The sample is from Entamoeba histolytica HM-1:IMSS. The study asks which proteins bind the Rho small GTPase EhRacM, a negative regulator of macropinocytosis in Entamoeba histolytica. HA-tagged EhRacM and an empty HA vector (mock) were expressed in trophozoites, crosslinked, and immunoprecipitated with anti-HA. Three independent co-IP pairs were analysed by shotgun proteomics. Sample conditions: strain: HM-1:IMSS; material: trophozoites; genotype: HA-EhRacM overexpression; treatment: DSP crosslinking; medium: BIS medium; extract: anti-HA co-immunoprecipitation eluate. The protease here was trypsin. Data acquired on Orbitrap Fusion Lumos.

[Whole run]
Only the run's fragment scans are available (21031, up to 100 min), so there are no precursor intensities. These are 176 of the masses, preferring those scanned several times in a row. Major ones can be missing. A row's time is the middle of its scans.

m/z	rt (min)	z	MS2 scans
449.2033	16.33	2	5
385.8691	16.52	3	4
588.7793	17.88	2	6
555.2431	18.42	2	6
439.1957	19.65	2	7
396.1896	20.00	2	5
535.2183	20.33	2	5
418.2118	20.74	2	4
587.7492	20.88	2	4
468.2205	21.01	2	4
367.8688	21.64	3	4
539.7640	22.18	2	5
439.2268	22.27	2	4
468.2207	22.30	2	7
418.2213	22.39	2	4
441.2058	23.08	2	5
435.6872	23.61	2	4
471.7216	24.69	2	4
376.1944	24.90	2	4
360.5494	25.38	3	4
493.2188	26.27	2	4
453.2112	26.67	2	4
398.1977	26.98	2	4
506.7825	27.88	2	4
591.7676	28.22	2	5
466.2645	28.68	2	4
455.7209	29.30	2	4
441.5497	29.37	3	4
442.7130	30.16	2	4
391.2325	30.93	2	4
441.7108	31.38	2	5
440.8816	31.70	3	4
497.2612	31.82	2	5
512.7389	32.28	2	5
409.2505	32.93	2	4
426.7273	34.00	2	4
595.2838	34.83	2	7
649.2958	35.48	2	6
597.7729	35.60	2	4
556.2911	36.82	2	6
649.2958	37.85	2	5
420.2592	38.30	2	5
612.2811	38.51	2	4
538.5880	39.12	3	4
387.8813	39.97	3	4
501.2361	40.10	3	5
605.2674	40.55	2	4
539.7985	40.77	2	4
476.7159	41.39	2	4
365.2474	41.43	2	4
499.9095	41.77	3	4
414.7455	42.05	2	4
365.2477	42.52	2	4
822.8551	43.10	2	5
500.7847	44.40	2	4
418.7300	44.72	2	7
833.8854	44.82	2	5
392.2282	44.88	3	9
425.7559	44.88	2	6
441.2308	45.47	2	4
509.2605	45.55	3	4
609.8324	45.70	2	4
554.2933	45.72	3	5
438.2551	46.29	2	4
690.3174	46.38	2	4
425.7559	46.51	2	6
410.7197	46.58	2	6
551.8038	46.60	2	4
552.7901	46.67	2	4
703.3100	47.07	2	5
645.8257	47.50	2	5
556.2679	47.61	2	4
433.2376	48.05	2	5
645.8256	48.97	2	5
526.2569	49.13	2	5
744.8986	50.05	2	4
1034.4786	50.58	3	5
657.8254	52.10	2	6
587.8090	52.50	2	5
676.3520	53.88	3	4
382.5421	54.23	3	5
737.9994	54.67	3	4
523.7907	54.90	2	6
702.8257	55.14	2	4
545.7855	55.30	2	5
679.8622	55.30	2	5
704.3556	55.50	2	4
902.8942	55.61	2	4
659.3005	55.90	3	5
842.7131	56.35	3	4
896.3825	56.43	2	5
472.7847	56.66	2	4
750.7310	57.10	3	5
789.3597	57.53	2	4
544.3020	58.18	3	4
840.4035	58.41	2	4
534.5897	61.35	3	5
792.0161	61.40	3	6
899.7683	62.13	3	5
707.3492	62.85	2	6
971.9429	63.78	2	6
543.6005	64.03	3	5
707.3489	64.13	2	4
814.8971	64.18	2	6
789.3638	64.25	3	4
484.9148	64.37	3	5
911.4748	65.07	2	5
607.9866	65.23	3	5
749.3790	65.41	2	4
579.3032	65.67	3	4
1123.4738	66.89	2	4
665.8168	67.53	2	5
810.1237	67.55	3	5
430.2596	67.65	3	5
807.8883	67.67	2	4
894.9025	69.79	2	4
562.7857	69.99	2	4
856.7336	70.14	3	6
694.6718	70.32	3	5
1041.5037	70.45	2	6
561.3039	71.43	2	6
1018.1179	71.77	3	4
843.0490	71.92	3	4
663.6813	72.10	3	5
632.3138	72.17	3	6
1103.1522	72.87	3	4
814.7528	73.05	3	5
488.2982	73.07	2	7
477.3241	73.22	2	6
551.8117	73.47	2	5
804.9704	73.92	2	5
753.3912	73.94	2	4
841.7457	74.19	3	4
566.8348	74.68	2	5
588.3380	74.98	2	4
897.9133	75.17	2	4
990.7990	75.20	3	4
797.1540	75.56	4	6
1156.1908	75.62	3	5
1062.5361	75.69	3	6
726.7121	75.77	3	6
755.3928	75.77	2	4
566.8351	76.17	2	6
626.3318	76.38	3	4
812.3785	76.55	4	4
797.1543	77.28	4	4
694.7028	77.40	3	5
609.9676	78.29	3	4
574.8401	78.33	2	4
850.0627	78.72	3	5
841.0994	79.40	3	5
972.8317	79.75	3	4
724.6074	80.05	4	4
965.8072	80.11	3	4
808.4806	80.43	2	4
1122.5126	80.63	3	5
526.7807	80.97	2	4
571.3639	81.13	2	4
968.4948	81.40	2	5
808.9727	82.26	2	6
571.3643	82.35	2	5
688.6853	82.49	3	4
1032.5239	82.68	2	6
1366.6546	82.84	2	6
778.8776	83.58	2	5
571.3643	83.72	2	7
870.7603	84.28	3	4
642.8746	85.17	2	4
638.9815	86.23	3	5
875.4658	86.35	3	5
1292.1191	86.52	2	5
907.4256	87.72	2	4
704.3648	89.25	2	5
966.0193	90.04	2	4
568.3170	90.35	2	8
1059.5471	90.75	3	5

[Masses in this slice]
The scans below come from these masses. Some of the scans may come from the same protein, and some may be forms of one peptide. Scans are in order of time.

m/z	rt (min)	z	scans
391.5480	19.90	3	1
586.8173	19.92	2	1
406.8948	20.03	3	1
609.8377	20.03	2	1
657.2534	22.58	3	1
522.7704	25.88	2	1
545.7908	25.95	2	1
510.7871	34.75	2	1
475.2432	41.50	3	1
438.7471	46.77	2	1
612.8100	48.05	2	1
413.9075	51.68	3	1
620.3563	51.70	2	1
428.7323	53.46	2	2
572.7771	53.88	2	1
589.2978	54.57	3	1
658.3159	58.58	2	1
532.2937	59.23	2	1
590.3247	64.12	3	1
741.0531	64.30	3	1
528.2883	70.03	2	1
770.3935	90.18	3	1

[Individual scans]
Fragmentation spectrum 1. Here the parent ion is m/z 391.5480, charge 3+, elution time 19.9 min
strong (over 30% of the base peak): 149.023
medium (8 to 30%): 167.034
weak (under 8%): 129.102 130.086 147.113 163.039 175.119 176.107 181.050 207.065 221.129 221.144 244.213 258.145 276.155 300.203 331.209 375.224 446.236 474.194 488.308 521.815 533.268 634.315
Proposed peptide: KGQQNELVEK (prob. 90%)
Protein: 60S ribosomal protein L24, putative (EHI_030760, C4LSA0)
Annotation: 129.102: y1-H2O, 147.113: y1, 375.224: y3, 130.086: y1-NH3, 258.145: y2-H2O, 276.155: y2, 488.308: y4

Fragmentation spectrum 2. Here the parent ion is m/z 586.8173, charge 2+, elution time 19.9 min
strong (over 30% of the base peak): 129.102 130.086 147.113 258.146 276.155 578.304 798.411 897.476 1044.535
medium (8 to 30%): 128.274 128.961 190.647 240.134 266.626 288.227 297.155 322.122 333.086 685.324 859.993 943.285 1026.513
Proposed peptide: KGQQNELVEK (prob. 99%)
Protein: 60S ribosomal protein L24, putative (EHI_030760, C4LSA0)
Annotation: 129.102: y1-H2O, 147.113: y1, 276.155: y2, 578.304: p-NH3++, 258.146: y2-H2O, 130.086: y1-NH3, 1044.535: y9, 798.411: b7, 897.476: b8, 685.324: b6, 1026.513: b9, 297.155: b3-NH3

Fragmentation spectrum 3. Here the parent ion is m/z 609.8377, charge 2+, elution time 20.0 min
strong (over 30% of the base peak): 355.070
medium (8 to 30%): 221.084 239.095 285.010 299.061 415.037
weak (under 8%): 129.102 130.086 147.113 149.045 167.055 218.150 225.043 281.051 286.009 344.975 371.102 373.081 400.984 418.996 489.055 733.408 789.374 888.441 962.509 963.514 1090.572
Proposed peptide: KQTQSSEVLAK (prob. 90%)
Protein: 60S ribosomal protein L24, putative (EHI_030760, C4LSA0)
Annotation: 129.102: y1-H2O, 147.113: y1, 218.150: y2, 888.441: b8, 963.514: y9 M+1, 962.509: y9, 130.086: y1-NH3, 733.408: y7, 1090.572: y10, 789.374: b7

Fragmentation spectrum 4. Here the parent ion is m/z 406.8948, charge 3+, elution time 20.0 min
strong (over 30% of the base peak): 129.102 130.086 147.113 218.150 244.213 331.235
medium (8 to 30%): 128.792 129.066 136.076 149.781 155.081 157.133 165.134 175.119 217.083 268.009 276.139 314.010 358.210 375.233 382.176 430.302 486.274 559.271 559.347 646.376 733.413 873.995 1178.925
The same neutral mass as scan 3, at another charge and at about the same time. Shared peaks include that scan's y1, y2 and y7.
Proposed peptide: KQTQSSEVLAK (prob. 99%)
Protein: 60S ribosomal protein L24, putative (EHI_030760, C4LSA0)
Annotation: 129.102: y1-H2O, 218.150: y2, 147.113: y1, 331.235: y3, 130.086: y1-NH3, 430.302: y4, 646.376: y6, 559.347: y5, 358.210: b3, 733.413: y7, 486.274: b4, 217.083: int SE

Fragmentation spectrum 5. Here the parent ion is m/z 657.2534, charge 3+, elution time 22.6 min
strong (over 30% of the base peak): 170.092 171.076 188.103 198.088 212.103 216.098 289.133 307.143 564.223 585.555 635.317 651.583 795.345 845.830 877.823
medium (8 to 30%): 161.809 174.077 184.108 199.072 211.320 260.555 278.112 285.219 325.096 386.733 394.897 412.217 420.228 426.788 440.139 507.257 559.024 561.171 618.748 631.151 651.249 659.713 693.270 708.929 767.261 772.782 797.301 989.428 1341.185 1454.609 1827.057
Proposed peptide: QSPNC(cam)M(ox)SC(cam)GHC(cam)QSIC(cam)K (prob. 99%)
Protein: 4Fe-4S ferredoxin-type domain-containing protein (EHI_154450, B1N5A6)
Annotation: 307.143: y2, 585.555: y14+++, 188.103: a2, 212.103: int PN, 198.088: b2-H2O, 845.830: y14-CH4SO++, 651.583: p-NH3+++, 877.823: y14++, 216.098: b2, 289.133: y2-H2O, 635.317: y5, 795.345: y6, 659.713: b11-NH3++, 989.428: y8, 507.257: y4, 199.072: b2-NH3, 651.249: p-H2O+++, 618.748: y10++, 184.108: int PN-CO, 420.228: y3

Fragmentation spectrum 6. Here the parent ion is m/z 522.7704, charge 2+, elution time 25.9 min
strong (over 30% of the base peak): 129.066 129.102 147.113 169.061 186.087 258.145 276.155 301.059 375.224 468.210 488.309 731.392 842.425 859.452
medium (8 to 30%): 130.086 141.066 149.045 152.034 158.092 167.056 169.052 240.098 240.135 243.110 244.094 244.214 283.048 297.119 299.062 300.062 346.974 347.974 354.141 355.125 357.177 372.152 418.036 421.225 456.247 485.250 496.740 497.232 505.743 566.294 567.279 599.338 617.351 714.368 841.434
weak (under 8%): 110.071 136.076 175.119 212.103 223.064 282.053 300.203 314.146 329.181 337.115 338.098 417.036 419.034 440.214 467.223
Compared with scan 1, the neutral mass is about 128.10 Da lighter. Shared peaks include scan 1's y1, y2, y3 and y4.
Proposed peptide: GQQNELVEK (prob. 99%)
Protein: 60S ribosomal protein L24, putative (EHI_030760, C4LSA0)
Annotation: 186.087: b2, 169.061: b2-NH3, 859.452: y7, 731.392: y6, 147.113: y1, 276.155: y2, 842.425: y7-NH3, 375.224: y3, 129.102: y1-H2O, 258.145: y2-H2O, 488.309: y4, 130.086: y1-NH3, 357.177: int NEL, 841.434: y7-H2O, 617.351: y5, 297.119: b3-NH3, 421.225: y7-H2O++, 599.338: y5-H2O, 244.094: int NE, 158.092: a2, 354.141: int QNE-H2O, 372.152: int QNE, 485.250: y8-H2O++, 714.368: y6-NH3, 456.247: int NELV, 243.110: int QN, 314.146: b3

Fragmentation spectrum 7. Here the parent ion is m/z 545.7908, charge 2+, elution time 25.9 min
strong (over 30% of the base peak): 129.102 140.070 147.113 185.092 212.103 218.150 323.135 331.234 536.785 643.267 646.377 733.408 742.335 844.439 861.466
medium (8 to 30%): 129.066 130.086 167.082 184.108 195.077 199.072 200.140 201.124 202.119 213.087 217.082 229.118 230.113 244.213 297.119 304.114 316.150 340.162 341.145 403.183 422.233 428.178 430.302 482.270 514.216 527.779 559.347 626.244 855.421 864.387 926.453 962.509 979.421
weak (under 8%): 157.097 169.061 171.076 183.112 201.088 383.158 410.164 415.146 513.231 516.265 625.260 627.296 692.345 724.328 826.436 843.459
Against scan 3, the neutral mass is about 128.09 Da lighter. Shared peaks include scan 3's y1, y2, y7 and y9.
Proposed peptide: QTQSSEVLAK (prob. 99%)
Protein: 60S ribosomal protein L24, putative (EHI_030760, C4LSA0)
Annotation: 536.785: p-H2O++, 733.408: y7, 218.150: y2, 147.113: y1, 331.234: y3, 742.335: b7-H2O, 646.377: y6, 844.439: y8-NH3, 212.103: b2-H2O, 129.102: y1-H2O, 861.466: y8, 643.267: b6-H2O, 430.302: y4, 130.086: y1-NH3, 855.421: b8-H2O, 213.087: b2-NH3, 422.233: y8-H2O++, 230.113: b2, 559.347: y5, 200.140: y2-H2O, 341.145: b3-NH3, 403.183: int SSEV, 202.119: a2, 962.509: y9, 316.150: int SEV, 201.124: y2-NH3, 304.114: int SSE, 199.072: int SE-H2O, 340.162: b3-H2O, 926.453: b9-H2O, 229.118: int EV, 428.178: b4-NH3, 217.082: int SE, 843.459: y8-H2O

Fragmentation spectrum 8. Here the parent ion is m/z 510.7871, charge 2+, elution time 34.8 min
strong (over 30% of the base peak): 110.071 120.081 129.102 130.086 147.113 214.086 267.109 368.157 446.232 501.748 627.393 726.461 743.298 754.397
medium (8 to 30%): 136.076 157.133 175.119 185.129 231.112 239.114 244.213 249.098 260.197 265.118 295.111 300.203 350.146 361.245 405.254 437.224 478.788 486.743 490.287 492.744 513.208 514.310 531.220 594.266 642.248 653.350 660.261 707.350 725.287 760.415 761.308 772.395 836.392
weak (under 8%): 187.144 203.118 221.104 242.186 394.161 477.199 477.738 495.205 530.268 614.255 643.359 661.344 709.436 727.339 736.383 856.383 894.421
Proposed peptide: FM(ox)VINRPK (prob. 99%)
Protein: 4Fe-4S ferredoxin-type domain-containing protein (EHI_154450, B1N5A6)
Annotation: 147.113: y1, 129.102: y1-H2O, 130.086: y1-NH3, 726.461: y6, 627.393: y5, 120.081: immonium F, 295.111: b2, 478.788: p-CH4SO++, 514.310: y4, 231.112: b2-CH4SO, 709.436: y6-NH3

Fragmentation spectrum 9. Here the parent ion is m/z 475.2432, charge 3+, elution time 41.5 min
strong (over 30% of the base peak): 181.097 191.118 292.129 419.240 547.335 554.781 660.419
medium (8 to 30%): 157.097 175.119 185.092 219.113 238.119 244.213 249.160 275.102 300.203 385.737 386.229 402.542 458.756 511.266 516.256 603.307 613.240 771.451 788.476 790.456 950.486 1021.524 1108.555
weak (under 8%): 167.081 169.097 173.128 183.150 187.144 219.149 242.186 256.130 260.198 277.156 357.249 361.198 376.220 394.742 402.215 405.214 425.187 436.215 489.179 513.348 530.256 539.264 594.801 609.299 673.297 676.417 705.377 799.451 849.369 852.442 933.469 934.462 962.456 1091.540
Proposed peptide: FAPSAC(cam)NYRPIK (prob. 99%)
Protein: 4Fe-4S ferredoxin-type domain-containing protein (EHI_154450, B1N5A6)
Annotation: 191.118: a2, 554.781: y9++, 1108.555: y9, 603.307: y10++, 402.542: y10+++, 219.113: b2, 950.486: y7, 1021.524: y8, 511.266: y8++, 790.456: y6, 238.119: int APS-H2O, 357.249: y3, 676.417: y5, 242.186: y2-H2O, 513.348: y4, 256.130: int APS, 933.469: y7-NH3, 260.198: y2

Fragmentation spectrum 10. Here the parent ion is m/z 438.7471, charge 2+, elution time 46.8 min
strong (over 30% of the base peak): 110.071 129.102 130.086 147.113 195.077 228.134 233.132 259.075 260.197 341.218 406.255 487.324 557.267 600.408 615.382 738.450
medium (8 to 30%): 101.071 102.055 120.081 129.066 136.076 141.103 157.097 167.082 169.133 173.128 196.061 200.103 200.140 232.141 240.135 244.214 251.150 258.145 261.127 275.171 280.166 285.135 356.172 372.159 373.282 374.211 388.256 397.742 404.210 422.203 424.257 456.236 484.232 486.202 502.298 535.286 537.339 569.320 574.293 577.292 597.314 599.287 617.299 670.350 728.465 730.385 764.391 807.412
Proposed peptide: EM(ox)INLIK (prob. 98%)
Protein: 4Fe-4S ferredoxin-type domain-containing protein (EHI_154450, B1N5A6)
Annotation: 147.113: y1, 129.102: y1-H2O, 259.075: b2-H2O, 130.086: y1-NH3, 600.408: y5, 341.218: int INL, 487.324: y4, 260.197: y2, 617.299: b5, 102.055: a1, 373.282: y3, 486.202: b4-H2O, 372.159: b3-H2O, 730.385: b6, 599.287: b5-H2O
Likely interfering peptide: M(ox)LLNLQK/2 at m/z 438.26, with 261.127: b2, 275.171: y2, 374.211: b3, 388.256: y3, 502.298: y4, 615.382: y5, 728.465: y6

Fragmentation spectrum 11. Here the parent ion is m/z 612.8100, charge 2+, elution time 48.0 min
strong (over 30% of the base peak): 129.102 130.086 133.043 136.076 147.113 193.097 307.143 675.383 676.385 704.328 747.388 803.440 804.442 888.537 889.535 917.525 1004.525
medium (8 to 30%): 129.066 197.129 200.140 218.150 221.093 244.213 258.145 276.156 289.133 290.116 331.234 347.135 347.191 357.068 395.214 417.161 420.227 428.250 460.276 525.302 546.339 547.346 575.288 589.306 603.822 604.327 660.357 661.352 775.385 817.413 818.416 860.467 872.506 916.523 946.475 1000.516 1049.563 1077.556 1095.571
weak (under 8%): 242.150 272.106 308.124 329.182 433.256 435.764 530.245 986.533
Proposed peptide: GYSGISAEEIAK (prob. 99%)
Protein: 60S ribosomal protein L24, putative (EHI_030760, C4LSA0)
Annotation: 193.097: a2, 747.388: y7, 129.102: y1-H2O, 147.113: y1, 136.076: immonium Y, 1004.525: y10, 130.086: y1-NH3, 221.093: b2, 417.161: int SAEE, 660.357: y6, 347.135: b4-H2O, 218.150: y2, 290.116: b3-H2O, 460.276: y4, 258.145: int SGI, 331.234: y3, 575.288: y11-H2O++, 200.140: y2-H2O, 860.467: y8, 308.124: b3, 329.182: int GISA
Likely interfering peptide: RLYLEQIC(cam)K/2 at m/z 611.84, with 307.143: y2, 420.227: y3, 433.256: b3, 546.339: b4, 675.383: b5, 803.440: b6, 916.523: b7

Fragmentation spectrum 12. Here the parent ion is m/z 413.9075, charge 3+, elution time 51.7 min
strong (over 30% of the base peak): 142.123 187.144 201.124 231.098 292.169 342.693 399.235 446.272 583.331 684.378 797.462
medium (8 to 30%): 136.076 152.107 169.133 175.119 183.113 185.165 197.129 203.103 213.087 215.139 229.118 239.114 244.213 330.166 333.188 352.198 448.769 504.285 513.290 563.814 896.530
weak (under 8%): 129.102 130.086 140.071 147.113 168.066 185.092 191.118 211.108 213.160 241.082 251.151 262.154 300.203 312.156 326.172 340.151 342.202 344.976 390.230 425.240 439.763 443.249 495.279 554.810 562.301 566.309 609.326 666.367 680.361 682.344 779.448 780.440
Proposed peptide: LTEVLTHLASR (prob. 99%)
Protein: 4Fe-4S ferredoxin-type domain-containing protein (EHI_154450, B1N5A6)
Annotation: 684.378: y6, 797.462: y7, 231.098: int TE, 583.331: y5, 446.272: y4, 187.144: a2, 292.169: y5++, 342.693: y6++, 201.124: int EV-CO, 399.235: y7++, 203.103: int TE-CO, 215.139: b2, 333.188: y3, 448.769: y8++, 896.530: y8, 563.814: y10++, 330.166: int TEV, 504.285: y9-H2O++, 229.118: int EV, 513.290: y9++, 197.129: b2-H2O, 175.119: y1, 185.165: int VL-CO, 239.114: int TH, 213.087: int TE-H2O, 352.198: int LTH, 262.154: y2, 439.763: y8-H2O++, 390.230: y7-H2O++, 213.160: int VL, 425.240: b4-H2O, 211.108: int EV-H2O, 554.810: y10-H2O++, 779.448: y7-H2O, 326.172: b3-H2O, 251.151: int HL, 312.156: int TEV-H2O, 566.309: y5-NH3, 666.367: y6-H2O, 342.202: int EVL, 780.440: y7-NH3, 443.249: b4

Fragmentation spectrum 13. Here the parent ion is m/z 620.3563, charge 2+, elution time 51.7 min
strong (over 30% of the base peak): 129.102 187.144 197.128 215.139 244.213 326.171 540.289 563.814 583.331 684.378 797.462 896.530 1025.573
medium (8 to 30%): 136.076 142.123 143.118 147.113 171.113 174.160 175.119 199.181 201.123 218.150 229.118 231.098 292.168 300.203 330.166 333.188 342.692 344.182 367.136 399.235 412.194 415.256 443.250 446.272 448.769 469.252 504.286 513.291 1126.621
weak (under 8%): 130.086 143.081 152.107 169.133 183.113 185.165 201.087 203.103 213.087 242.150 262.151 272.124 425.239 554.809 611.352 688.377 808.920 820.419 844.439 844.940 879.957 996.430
The same neutral mass as scan 12, at another charge and at about the same time. Shared peaks include that scan's y6, y6++, y7, y7++, y8, y8++, y9++ and y10++.
Proposed peptide: LTEVLTHLASR (prob. 99%)
Protein: 4Fe-4S ferredoxin-type domain-containing protein (EHI_154450, B1N5A6)
Annotation: 684.378: y6, 797.462: y7, 1025.573: y9, 896.530: y8, 583.331: y5, 326.171: b3-H2O, 197.128: b2-H2O, 187.144: a2, 563.814: y10++, 215.139: b2, 344.182: b3, 446.272: y4, 231.098: int TE, 333.188: y3, 1126.621: y10, 175.119: y1, 443.250: b4, 330.166: int TEV, 513.291: y9++, 448.769: y8++, 504.286: y9-H2O++, 399.235: y7++, 201.123: int EV-CO, 342.692: y6++, 415.256: a4, 229.118: int EV, 292.168: y5++, 262.151: y2, 554.809: y10-H2O++, 611.352: p-H2O++, 213.087: int TE-H2O, 425.239: b4-H2O, 203.103: int TE-CO

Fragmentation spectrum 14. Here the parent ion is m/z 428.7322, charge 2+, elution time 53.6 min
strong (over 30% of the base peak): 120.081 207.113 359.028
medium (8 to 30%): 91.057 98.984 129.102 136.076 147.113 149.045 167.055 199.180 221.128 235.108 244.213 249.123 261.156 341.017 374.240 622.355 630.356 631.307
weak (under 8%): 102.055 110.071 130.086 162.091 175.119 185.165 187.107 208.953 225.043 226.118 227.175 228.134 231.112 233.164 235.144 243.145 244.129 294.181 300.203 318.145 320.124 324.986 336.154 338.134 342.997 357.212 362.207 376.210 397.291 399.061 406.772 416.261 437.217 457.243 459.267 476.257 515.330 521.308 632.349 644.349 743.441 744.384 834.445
Proposed peptide: SFTFINK (prob. 99%)
Protein: 60S ribosomal protein L24, putative (EHI_030760, C4LSA0)
Annotation: 207.113: a2, 120.081: immonium F, 261.156: y2, 622.355: y5, 129.102: y1-H2O, 374.240: y3, 147.113: y1, 235.108: b2, 521.308: y4, 130.086: y1-NH3, 244.129: y2-NH3, 318.145: b3-H2O, 362.207: int TFI, 357.212: y3-NH3, 336.154: b3, 243.145: y2-H2O, 376.210: y6-H2O++

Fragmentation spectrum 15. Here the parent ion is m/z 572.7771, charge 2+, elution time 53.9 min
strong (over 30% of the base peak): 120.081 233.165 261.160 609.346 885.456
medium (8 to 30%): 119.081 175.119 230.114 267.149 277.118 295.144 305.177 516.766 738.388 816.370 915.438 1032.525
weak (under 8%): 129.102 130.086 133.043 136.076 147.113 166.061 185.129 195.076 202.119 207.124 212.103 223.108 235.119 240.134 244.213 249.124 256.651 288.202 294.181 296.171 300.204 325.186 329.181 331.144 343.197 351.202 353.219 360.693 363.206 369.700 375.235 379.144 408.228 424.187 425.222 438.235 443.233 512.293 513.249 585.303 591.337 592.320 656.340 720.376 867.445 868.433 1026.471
Proposed peptide: TQVC(cam)AFSGFK (prob. 99%)
Protein: 60S ribosomal protein L24, putative (EHI_030760, C4LSA0)
Annotation: 120.081: immonium F, 230.114: b2, 915.438: y8, 816.370: y7, 656.340: y6, 438.235: y4, 585.303: y5, 351.202: y3, 129.102: y1-H2O, 147.113: y1, 1026.471: y9-NH3, 329.181: b3, 212.103: b2-H2O, 513.249: y9-H2O++, 331.144: int VC(cam)A, 202.119: a2, 133.043: immonium C(cam), 130.086: y1-NH3, 294.181: y2, 379.144: int C(cam)AF
Likely interfering peptide: IFFEPHSIR/2 at m/z 573.31, with 175.119: y1, 261.160: b2, 288.202: y2, 375.235: y3, 408.228: b3, 512.293: y4, 609.346: y5, 738.388: y6, 885.456: y7, 1032.525: y8

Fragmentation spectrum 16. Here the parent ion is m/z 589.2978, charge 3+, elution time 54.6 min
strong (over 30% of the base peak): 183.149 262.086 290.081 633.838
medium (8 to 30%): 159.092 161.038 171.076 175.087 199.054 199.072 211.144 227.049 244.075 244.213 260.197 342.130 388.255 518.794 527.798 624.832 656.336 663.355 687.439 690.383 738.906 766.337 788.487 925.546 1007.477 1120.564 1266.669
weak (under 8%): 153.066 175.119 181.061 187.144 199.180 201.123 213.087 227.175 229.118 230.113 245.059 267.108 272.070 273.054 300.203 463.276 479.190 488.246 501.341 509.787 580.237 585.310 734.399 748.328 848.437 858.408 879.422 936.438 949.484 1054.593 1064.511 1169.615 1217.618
Proposed peptide: C(cam)EPLPDEHTSVIGAIK (prob. 99%)
Protein: 4Fe-4S ferredoxin-type domain-containing protein (EHI_154450, B1N5A6)
Annotation: 633.838: y12++, 262.086: a2, 183.149: int PL-CO, 290.081: b2, 788.487: y8, 1266.669: y12, 624.832: y12-H2O++, 211.144: int PL, 687.439: y7, 260.197: y2, 690.383: y13++, 738.906: y14++, 925.546: y9, 388.255: y4, 342.130: int PDE, 518.794: y10-H2O++, 527.798: y10++, 213.087: int PD, 585.310: y11++, 501.341: y5, 463.276: y9++, 479.190: int PDEH, 1169.615: y11, 267.108: int EH, 1054.593: y10, 580.237: int PDEHT, 272.070: b2-H2O

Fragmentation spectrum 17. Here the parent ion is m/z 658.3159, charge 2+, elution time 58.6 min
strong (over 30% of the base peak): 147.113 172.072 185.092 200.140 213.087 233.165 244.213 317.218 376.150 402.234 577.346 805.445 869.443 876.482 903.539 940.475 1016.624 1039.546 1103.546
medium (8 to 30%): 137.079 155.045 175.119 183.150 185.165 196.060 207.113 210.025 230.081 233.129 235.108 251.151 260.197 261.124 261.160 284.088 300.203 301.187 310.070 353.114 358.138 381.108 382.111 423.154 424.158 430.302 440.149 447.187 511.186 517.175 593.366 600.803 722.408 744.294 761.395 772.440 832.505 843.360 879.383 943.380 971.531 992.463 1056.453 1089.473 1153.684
Proposed peptide: DPYAM(ox)EYIGLK (prob. 99%)
Protein: 4Fe-4S ferredoxin-type domain-containing protein (EHI_154450, B1N5A6)
Annotation: 185.092: a2, 876.482: y8-CH4SO, 213.087: b2, 147.113: y1, 317.218: y3, 940.475: y8, 1103.546: y9, 376.150: b3, 869.443: y7, 1039.546: y9-CH4SO, 805.445: y7-CH4SO, 430.302: y4, 600.803: y10++, 593.366: y5, 447.187: b4, 722.408: y6, 260.197: y2, 358.138: b3-H2O, 440.149: int M(ox)EY, 511.186: int YAM(ox)E
Likely interfering peptide: GNEEYNIHLASVRPVFK/3 at m/z 658.35, with 172.072: b2, 832.505: y7, 903.539: y8, 1016.624: y9, 1153.684: y10

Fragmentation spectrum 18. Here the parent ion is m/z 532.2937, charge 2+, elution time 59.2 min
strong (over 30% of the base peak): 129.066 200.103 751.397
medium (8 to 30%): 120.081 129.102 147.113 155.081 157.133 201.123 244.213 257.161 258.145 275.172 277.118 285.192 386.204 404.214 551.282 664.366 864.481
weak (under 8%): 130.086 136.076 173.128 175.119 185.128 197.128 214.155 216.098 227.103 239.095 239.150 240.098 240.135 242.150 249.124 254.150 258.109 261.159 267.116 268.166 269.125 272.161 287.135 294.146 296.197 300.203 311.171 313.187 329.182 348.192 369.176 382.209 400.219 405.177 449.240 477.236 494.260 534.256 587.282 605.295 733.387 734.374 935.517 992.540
Proposed peptide: AGAISLFEQK (prob. 99%)
Protein: 4Fe-4S ferredoxin-type domain-containing protein (EHI_154450, B1N5A6)
Annotation: 751.397: y6, 200.103: b3, 129.066: b2, 551.282: y4, 157.133: int AI-CO, 864.481: y7, 275.172: y2, 664.366: y5, 285.192: a4, 386.204: y3-H2O, 258.145: y2-NH3, 120.081: immonium F, 129.102: y1-H2O, 201.123: int IS, 404.214: y3, 147.113: y1, 257.161: y2-H2O, 277.118: int FE, 992.540: y9, 173.128: int IS-CO, 348.192: int SLF, 477.236: int SLFE, 734.374: y6-NH3, 382.209: b5-H2O, 935.517: y8, 405.177: int FEQ, 185.128: int AI, 130.086: y1-NH3, 733.387: y6-H2O, 313.187: b4, 242.150: int GAI, 258.109: int EQ, 534.256: y4-NH3, 249.124: int FE-CO, 240.098: int EQ-H2O, 261.159: int LF, 400.219: b5, 272.161: int AIS, 329.182: int GAIS, 254.150: int AIS-H2O

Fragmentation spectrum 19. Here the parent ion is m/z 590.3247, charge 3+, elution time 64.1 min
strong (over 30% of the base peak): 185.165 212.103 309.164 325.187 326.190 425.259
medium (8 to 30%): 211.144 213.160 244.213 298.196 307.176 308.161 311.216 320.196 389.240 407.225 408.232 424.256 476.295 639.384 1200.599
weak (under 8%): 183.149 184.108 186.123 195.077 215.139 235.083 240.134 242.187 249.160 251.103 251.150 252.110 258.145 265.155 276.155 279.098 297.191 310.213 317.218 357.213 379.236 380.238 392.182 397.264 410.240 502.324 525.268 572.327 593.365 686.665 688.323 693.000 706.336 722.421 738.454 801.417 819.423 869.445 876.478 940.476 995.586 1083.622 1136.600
Relative to scan 17, this peptide measures about 453.34 Da heavier. Shared peaks include that scan's y3, y5, y6, y7 and y8.
Proposed peptide: VLLKDPYAM(ox)EYIGLK (prob. 90%)
Protein: 4Fe-4S ferredoxin-type domain-containing protein (EHI_154450, B1N5A6)
Annotation: 185.165: a2, 213.160: b2, 1200.599: y10, 297.191: y5++, 869.445: y7, 317.218: y3, 940.476: y8, 722.421: y6, 876.478: y8-CH4SO, 242.187: y2-H2O, 593.365: y5, 1136.600: y10-CH4SO

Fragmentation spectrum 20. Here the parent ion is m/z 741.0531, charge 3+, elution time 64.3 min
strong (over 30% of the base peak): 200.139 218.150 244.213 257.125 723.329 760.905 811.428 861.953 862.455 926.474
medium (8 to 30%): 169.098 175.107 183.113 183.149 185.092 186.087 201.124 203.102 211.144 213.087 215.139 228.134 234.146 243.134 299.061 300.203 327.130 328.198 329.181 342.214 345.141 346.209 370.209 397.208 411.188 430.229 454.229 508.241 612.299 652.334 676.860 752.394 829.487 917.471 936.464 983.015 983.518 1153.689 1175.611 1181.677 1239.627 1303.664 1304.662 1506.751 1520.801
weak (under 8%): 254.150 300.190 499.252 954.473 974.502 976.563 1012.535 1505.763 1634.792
Proposed peptide: AANLETTPAIFRPVC(cam)AYQAK (prob. 99%)
Protein: 4Fe-4S ferredoxin-type domain-containing protein (EHI_154450, B1N5A6)
Annotation: 760.905: y13++, 257.125: b3, 862.455: y15++ M+1, 926.474: y16++, 861.953: y15++, 200.139: y2-H2O, 218.150: y2, 811.428: y14++, 983.518: y17++ M+1, 342.214: a4, 228.134: int NL, 1520.801: y13, 917.471: y16-H2O++, 983.015: y17++, 186.087: int AN, 1239.627: y10, 215.139: int LE-CO, 185.092: int TT-H2O, 243.134: int LE, 370.209: b4, 936.464: y8, 329.181: y3-NH3, 346.209: y3, 169.098: int PA, 203.102: int TT, 175.107: int TT-CO, 752.394: y13-NH3++, 676.860: y11++, 201.124: y2-NH3, 328.198: y3-H2O, 974.502: y17-NH3++, 499.252: b5

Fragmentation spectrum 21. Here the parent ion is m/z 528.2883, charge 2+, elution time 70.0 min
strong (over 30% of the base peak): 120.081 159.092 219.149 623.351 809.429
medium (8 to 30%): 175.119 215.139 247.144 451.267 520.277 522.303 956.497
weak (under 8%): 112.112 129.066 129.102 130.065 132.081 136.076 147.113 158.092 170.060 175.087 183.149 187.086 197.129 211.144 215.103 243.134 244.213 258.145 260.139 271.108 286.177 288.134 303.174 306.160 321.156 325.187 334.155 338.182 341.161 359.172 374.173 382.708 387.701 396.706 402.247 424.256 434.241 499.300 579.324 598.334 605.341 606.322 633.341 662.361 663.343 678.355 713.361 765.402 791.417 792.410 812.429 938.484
Proposed peptide: VFWTAIYR (prob. 99%)
Protein: 60S ribosomal protein L24, putative (EHI_030760, C4LSA0)
Annotation: 809.429: y6, 120.081: immonium F, 219.149: a2, 623.351: y5, 159.092: immonium W, 522.303: y4, 956.497: y7, 175.119: y1, 247.144: b2, 451.267: y3, 321.156: y2-NH3, 338.182: y2, 396.706: y6-NH3++, 791.417: y6-H2O, 792.410: y6-NH3, 136.076: immonium Y, 334.155: int FW, 306.160: int FW-CO, 341.161: int WTA-H2O, 288.134: int WT, 359.172: int WTA, 434.241: y3-NH3, 260.139: int WT-CO, 605.341: y5-H2O, 158.092: y1-NH3, 303.174: y5-H2O++, 286.177: int TAI, 606.322: y5-NH3, 938.484: y7-H2O

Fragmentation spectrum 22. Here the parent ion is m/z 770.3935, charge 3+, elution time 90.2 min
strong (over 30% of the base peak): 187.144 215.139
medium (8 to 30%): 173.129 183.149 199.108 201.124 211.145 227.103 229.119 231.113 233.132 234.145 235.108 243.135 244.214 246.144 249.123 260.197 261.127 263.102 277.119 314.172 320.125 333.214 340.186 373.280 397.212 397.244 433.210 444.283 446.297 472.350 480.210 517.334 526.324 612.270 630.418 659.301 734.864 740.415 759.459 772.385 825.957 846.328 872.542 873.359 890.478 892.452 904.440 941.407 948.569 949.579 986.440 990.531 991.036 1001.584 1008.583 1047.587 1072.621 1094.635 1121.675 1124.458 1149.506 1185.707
Proposed peptide: EFANDDATIM(ox)LAELELALVSK (prob. 99%)
Protein: 4Fe-4S ferredoxin-type domain-containing protein (EHI_154450, B1N5A6)
Annotation: 215.139: y4-NH3++, 234.145: y2, 1001.584: y9, 1072.621: y10, 759.459: y7, 872.542: y8, 249.123: a2, 517.334: y5, 630.418: y6, 433.210: int ATIM(ox), 333.214: y3, 846.328: b8-H2O, 1185.707: y11, 1124.458: b10, 446.297: y4, 277.119: b2, 314.172: int LAE

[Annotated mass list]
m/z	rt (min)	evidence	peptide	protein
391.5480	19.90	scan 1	KGQQNELVEK	60S ribosomal protein L24, putative (C4LSA0)
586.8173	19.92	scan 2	KGQQNELVEK	60S ribosomal protein L24, putative (C4LSA0)
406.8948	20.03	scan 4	KQTQSSEVLAK	60S ribosomal protein L24, putative (C4LSA0)
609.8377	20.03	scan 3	KQTQSSEVLAK	60S ribosomal protein L24, putative (C4LSA0)
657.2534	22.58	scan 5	QSPNC(cam)M(ox)SC(cam)GHC(cam)QSIC(cam)K	4Fe-4S ferredoxin-type domain-containing protein (B1N5A6)
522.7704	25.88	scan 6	GQQNELVEK	60S ribosomal protein L24, putative (C4LSA0)
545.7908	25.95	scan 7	QTQSSEVLAK	60S ribosomal protein L24, putative (C4LSA0)
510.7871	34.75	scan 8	FM(ox)VINRPK	4Fe-4S ferredoxin-type domain-containing protein (B1N5A6)
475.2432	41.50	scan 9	FAPSAC(cam)NYRPIK	4Fe-4S ferredoxin-type domain-containing protein (B1N5A6)
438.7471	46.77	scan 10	EM(ox)INLIK	4Fe-4S ferredoxin-type domain-containing protein (B1N5A6)
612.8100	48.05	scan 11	GYSGISAEEIAK	60S ribosomal protein L24, putative (C4LSA0)
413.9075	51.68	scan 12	LTEVLTHLASR	4Fe-4S ferredoxin-type domain-containing protein (B1N5A6)
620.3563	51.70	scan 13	LTEVLTHLASR	4Fe-4S ferredoxin-type domain-containing protein (B1N5A6)
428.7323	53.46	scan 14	SFTFINK	60S ribosomal protein L24, putative (C4LSA0)
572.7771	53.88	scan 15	TQVC(cam)AFSGFK	60S ribosomal protein L24, putative (C4LSA0)
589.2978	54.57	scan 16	C(cam)EPLPDEHTSVIGAIK	4Fe-4S ferredoxin-type domain-containing protein (B1N5A6)
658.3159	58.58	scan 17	DPYAM(ox)EYIGLK	4Fe-4S ferredoxin-type domain-containing protein (B1N5A6)
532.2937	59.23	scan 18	AGAISLFEQK	4Fe-4S ferredoxin-type domain-containing protein (B1N5A6)
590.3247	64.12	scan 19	VLLKDPYAM(ox)EYIGLK	4Fe-4S ferredoxin-type domain-containing protein (B1N5A6)
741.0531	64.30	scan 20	AANLETTPAIFRPVC(cam)AYQAK	4Fe-4S ferredoxin-type domain-containing protein (B1N5A6)
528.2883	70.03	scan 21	VFWTAIYR	60S ribosomal protein L24, putative (C4LSA0)
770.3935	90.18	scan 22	EFANDDATIM(ox)LAELELALVSK	4Fe-4S ferredoxin-type domain-containing protein (B1N5A6)

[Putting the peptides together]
- Scans 1, 2, 3, 4, 6, 7, 11, 14, 15 and 21: 8 peptides of 60S ribosomal protein L24, putative (EHI_030760, C4LSA0). These scans cover residues 5-14, 30-36, 51-58, 63-72, 84-95 and 97-107 of its 163 residues.
- Scans 5, 8, 9, 10, 12, 13, 16, 17, 18, 19, 20 and 22: 11 peptides of 4Fe-4S ferredoxin-type domain-containing protein (EHI_154450, B1N5A6). These scans cover residues 39-80, 99-156, 178-198 and 210-224 of its 245 residues.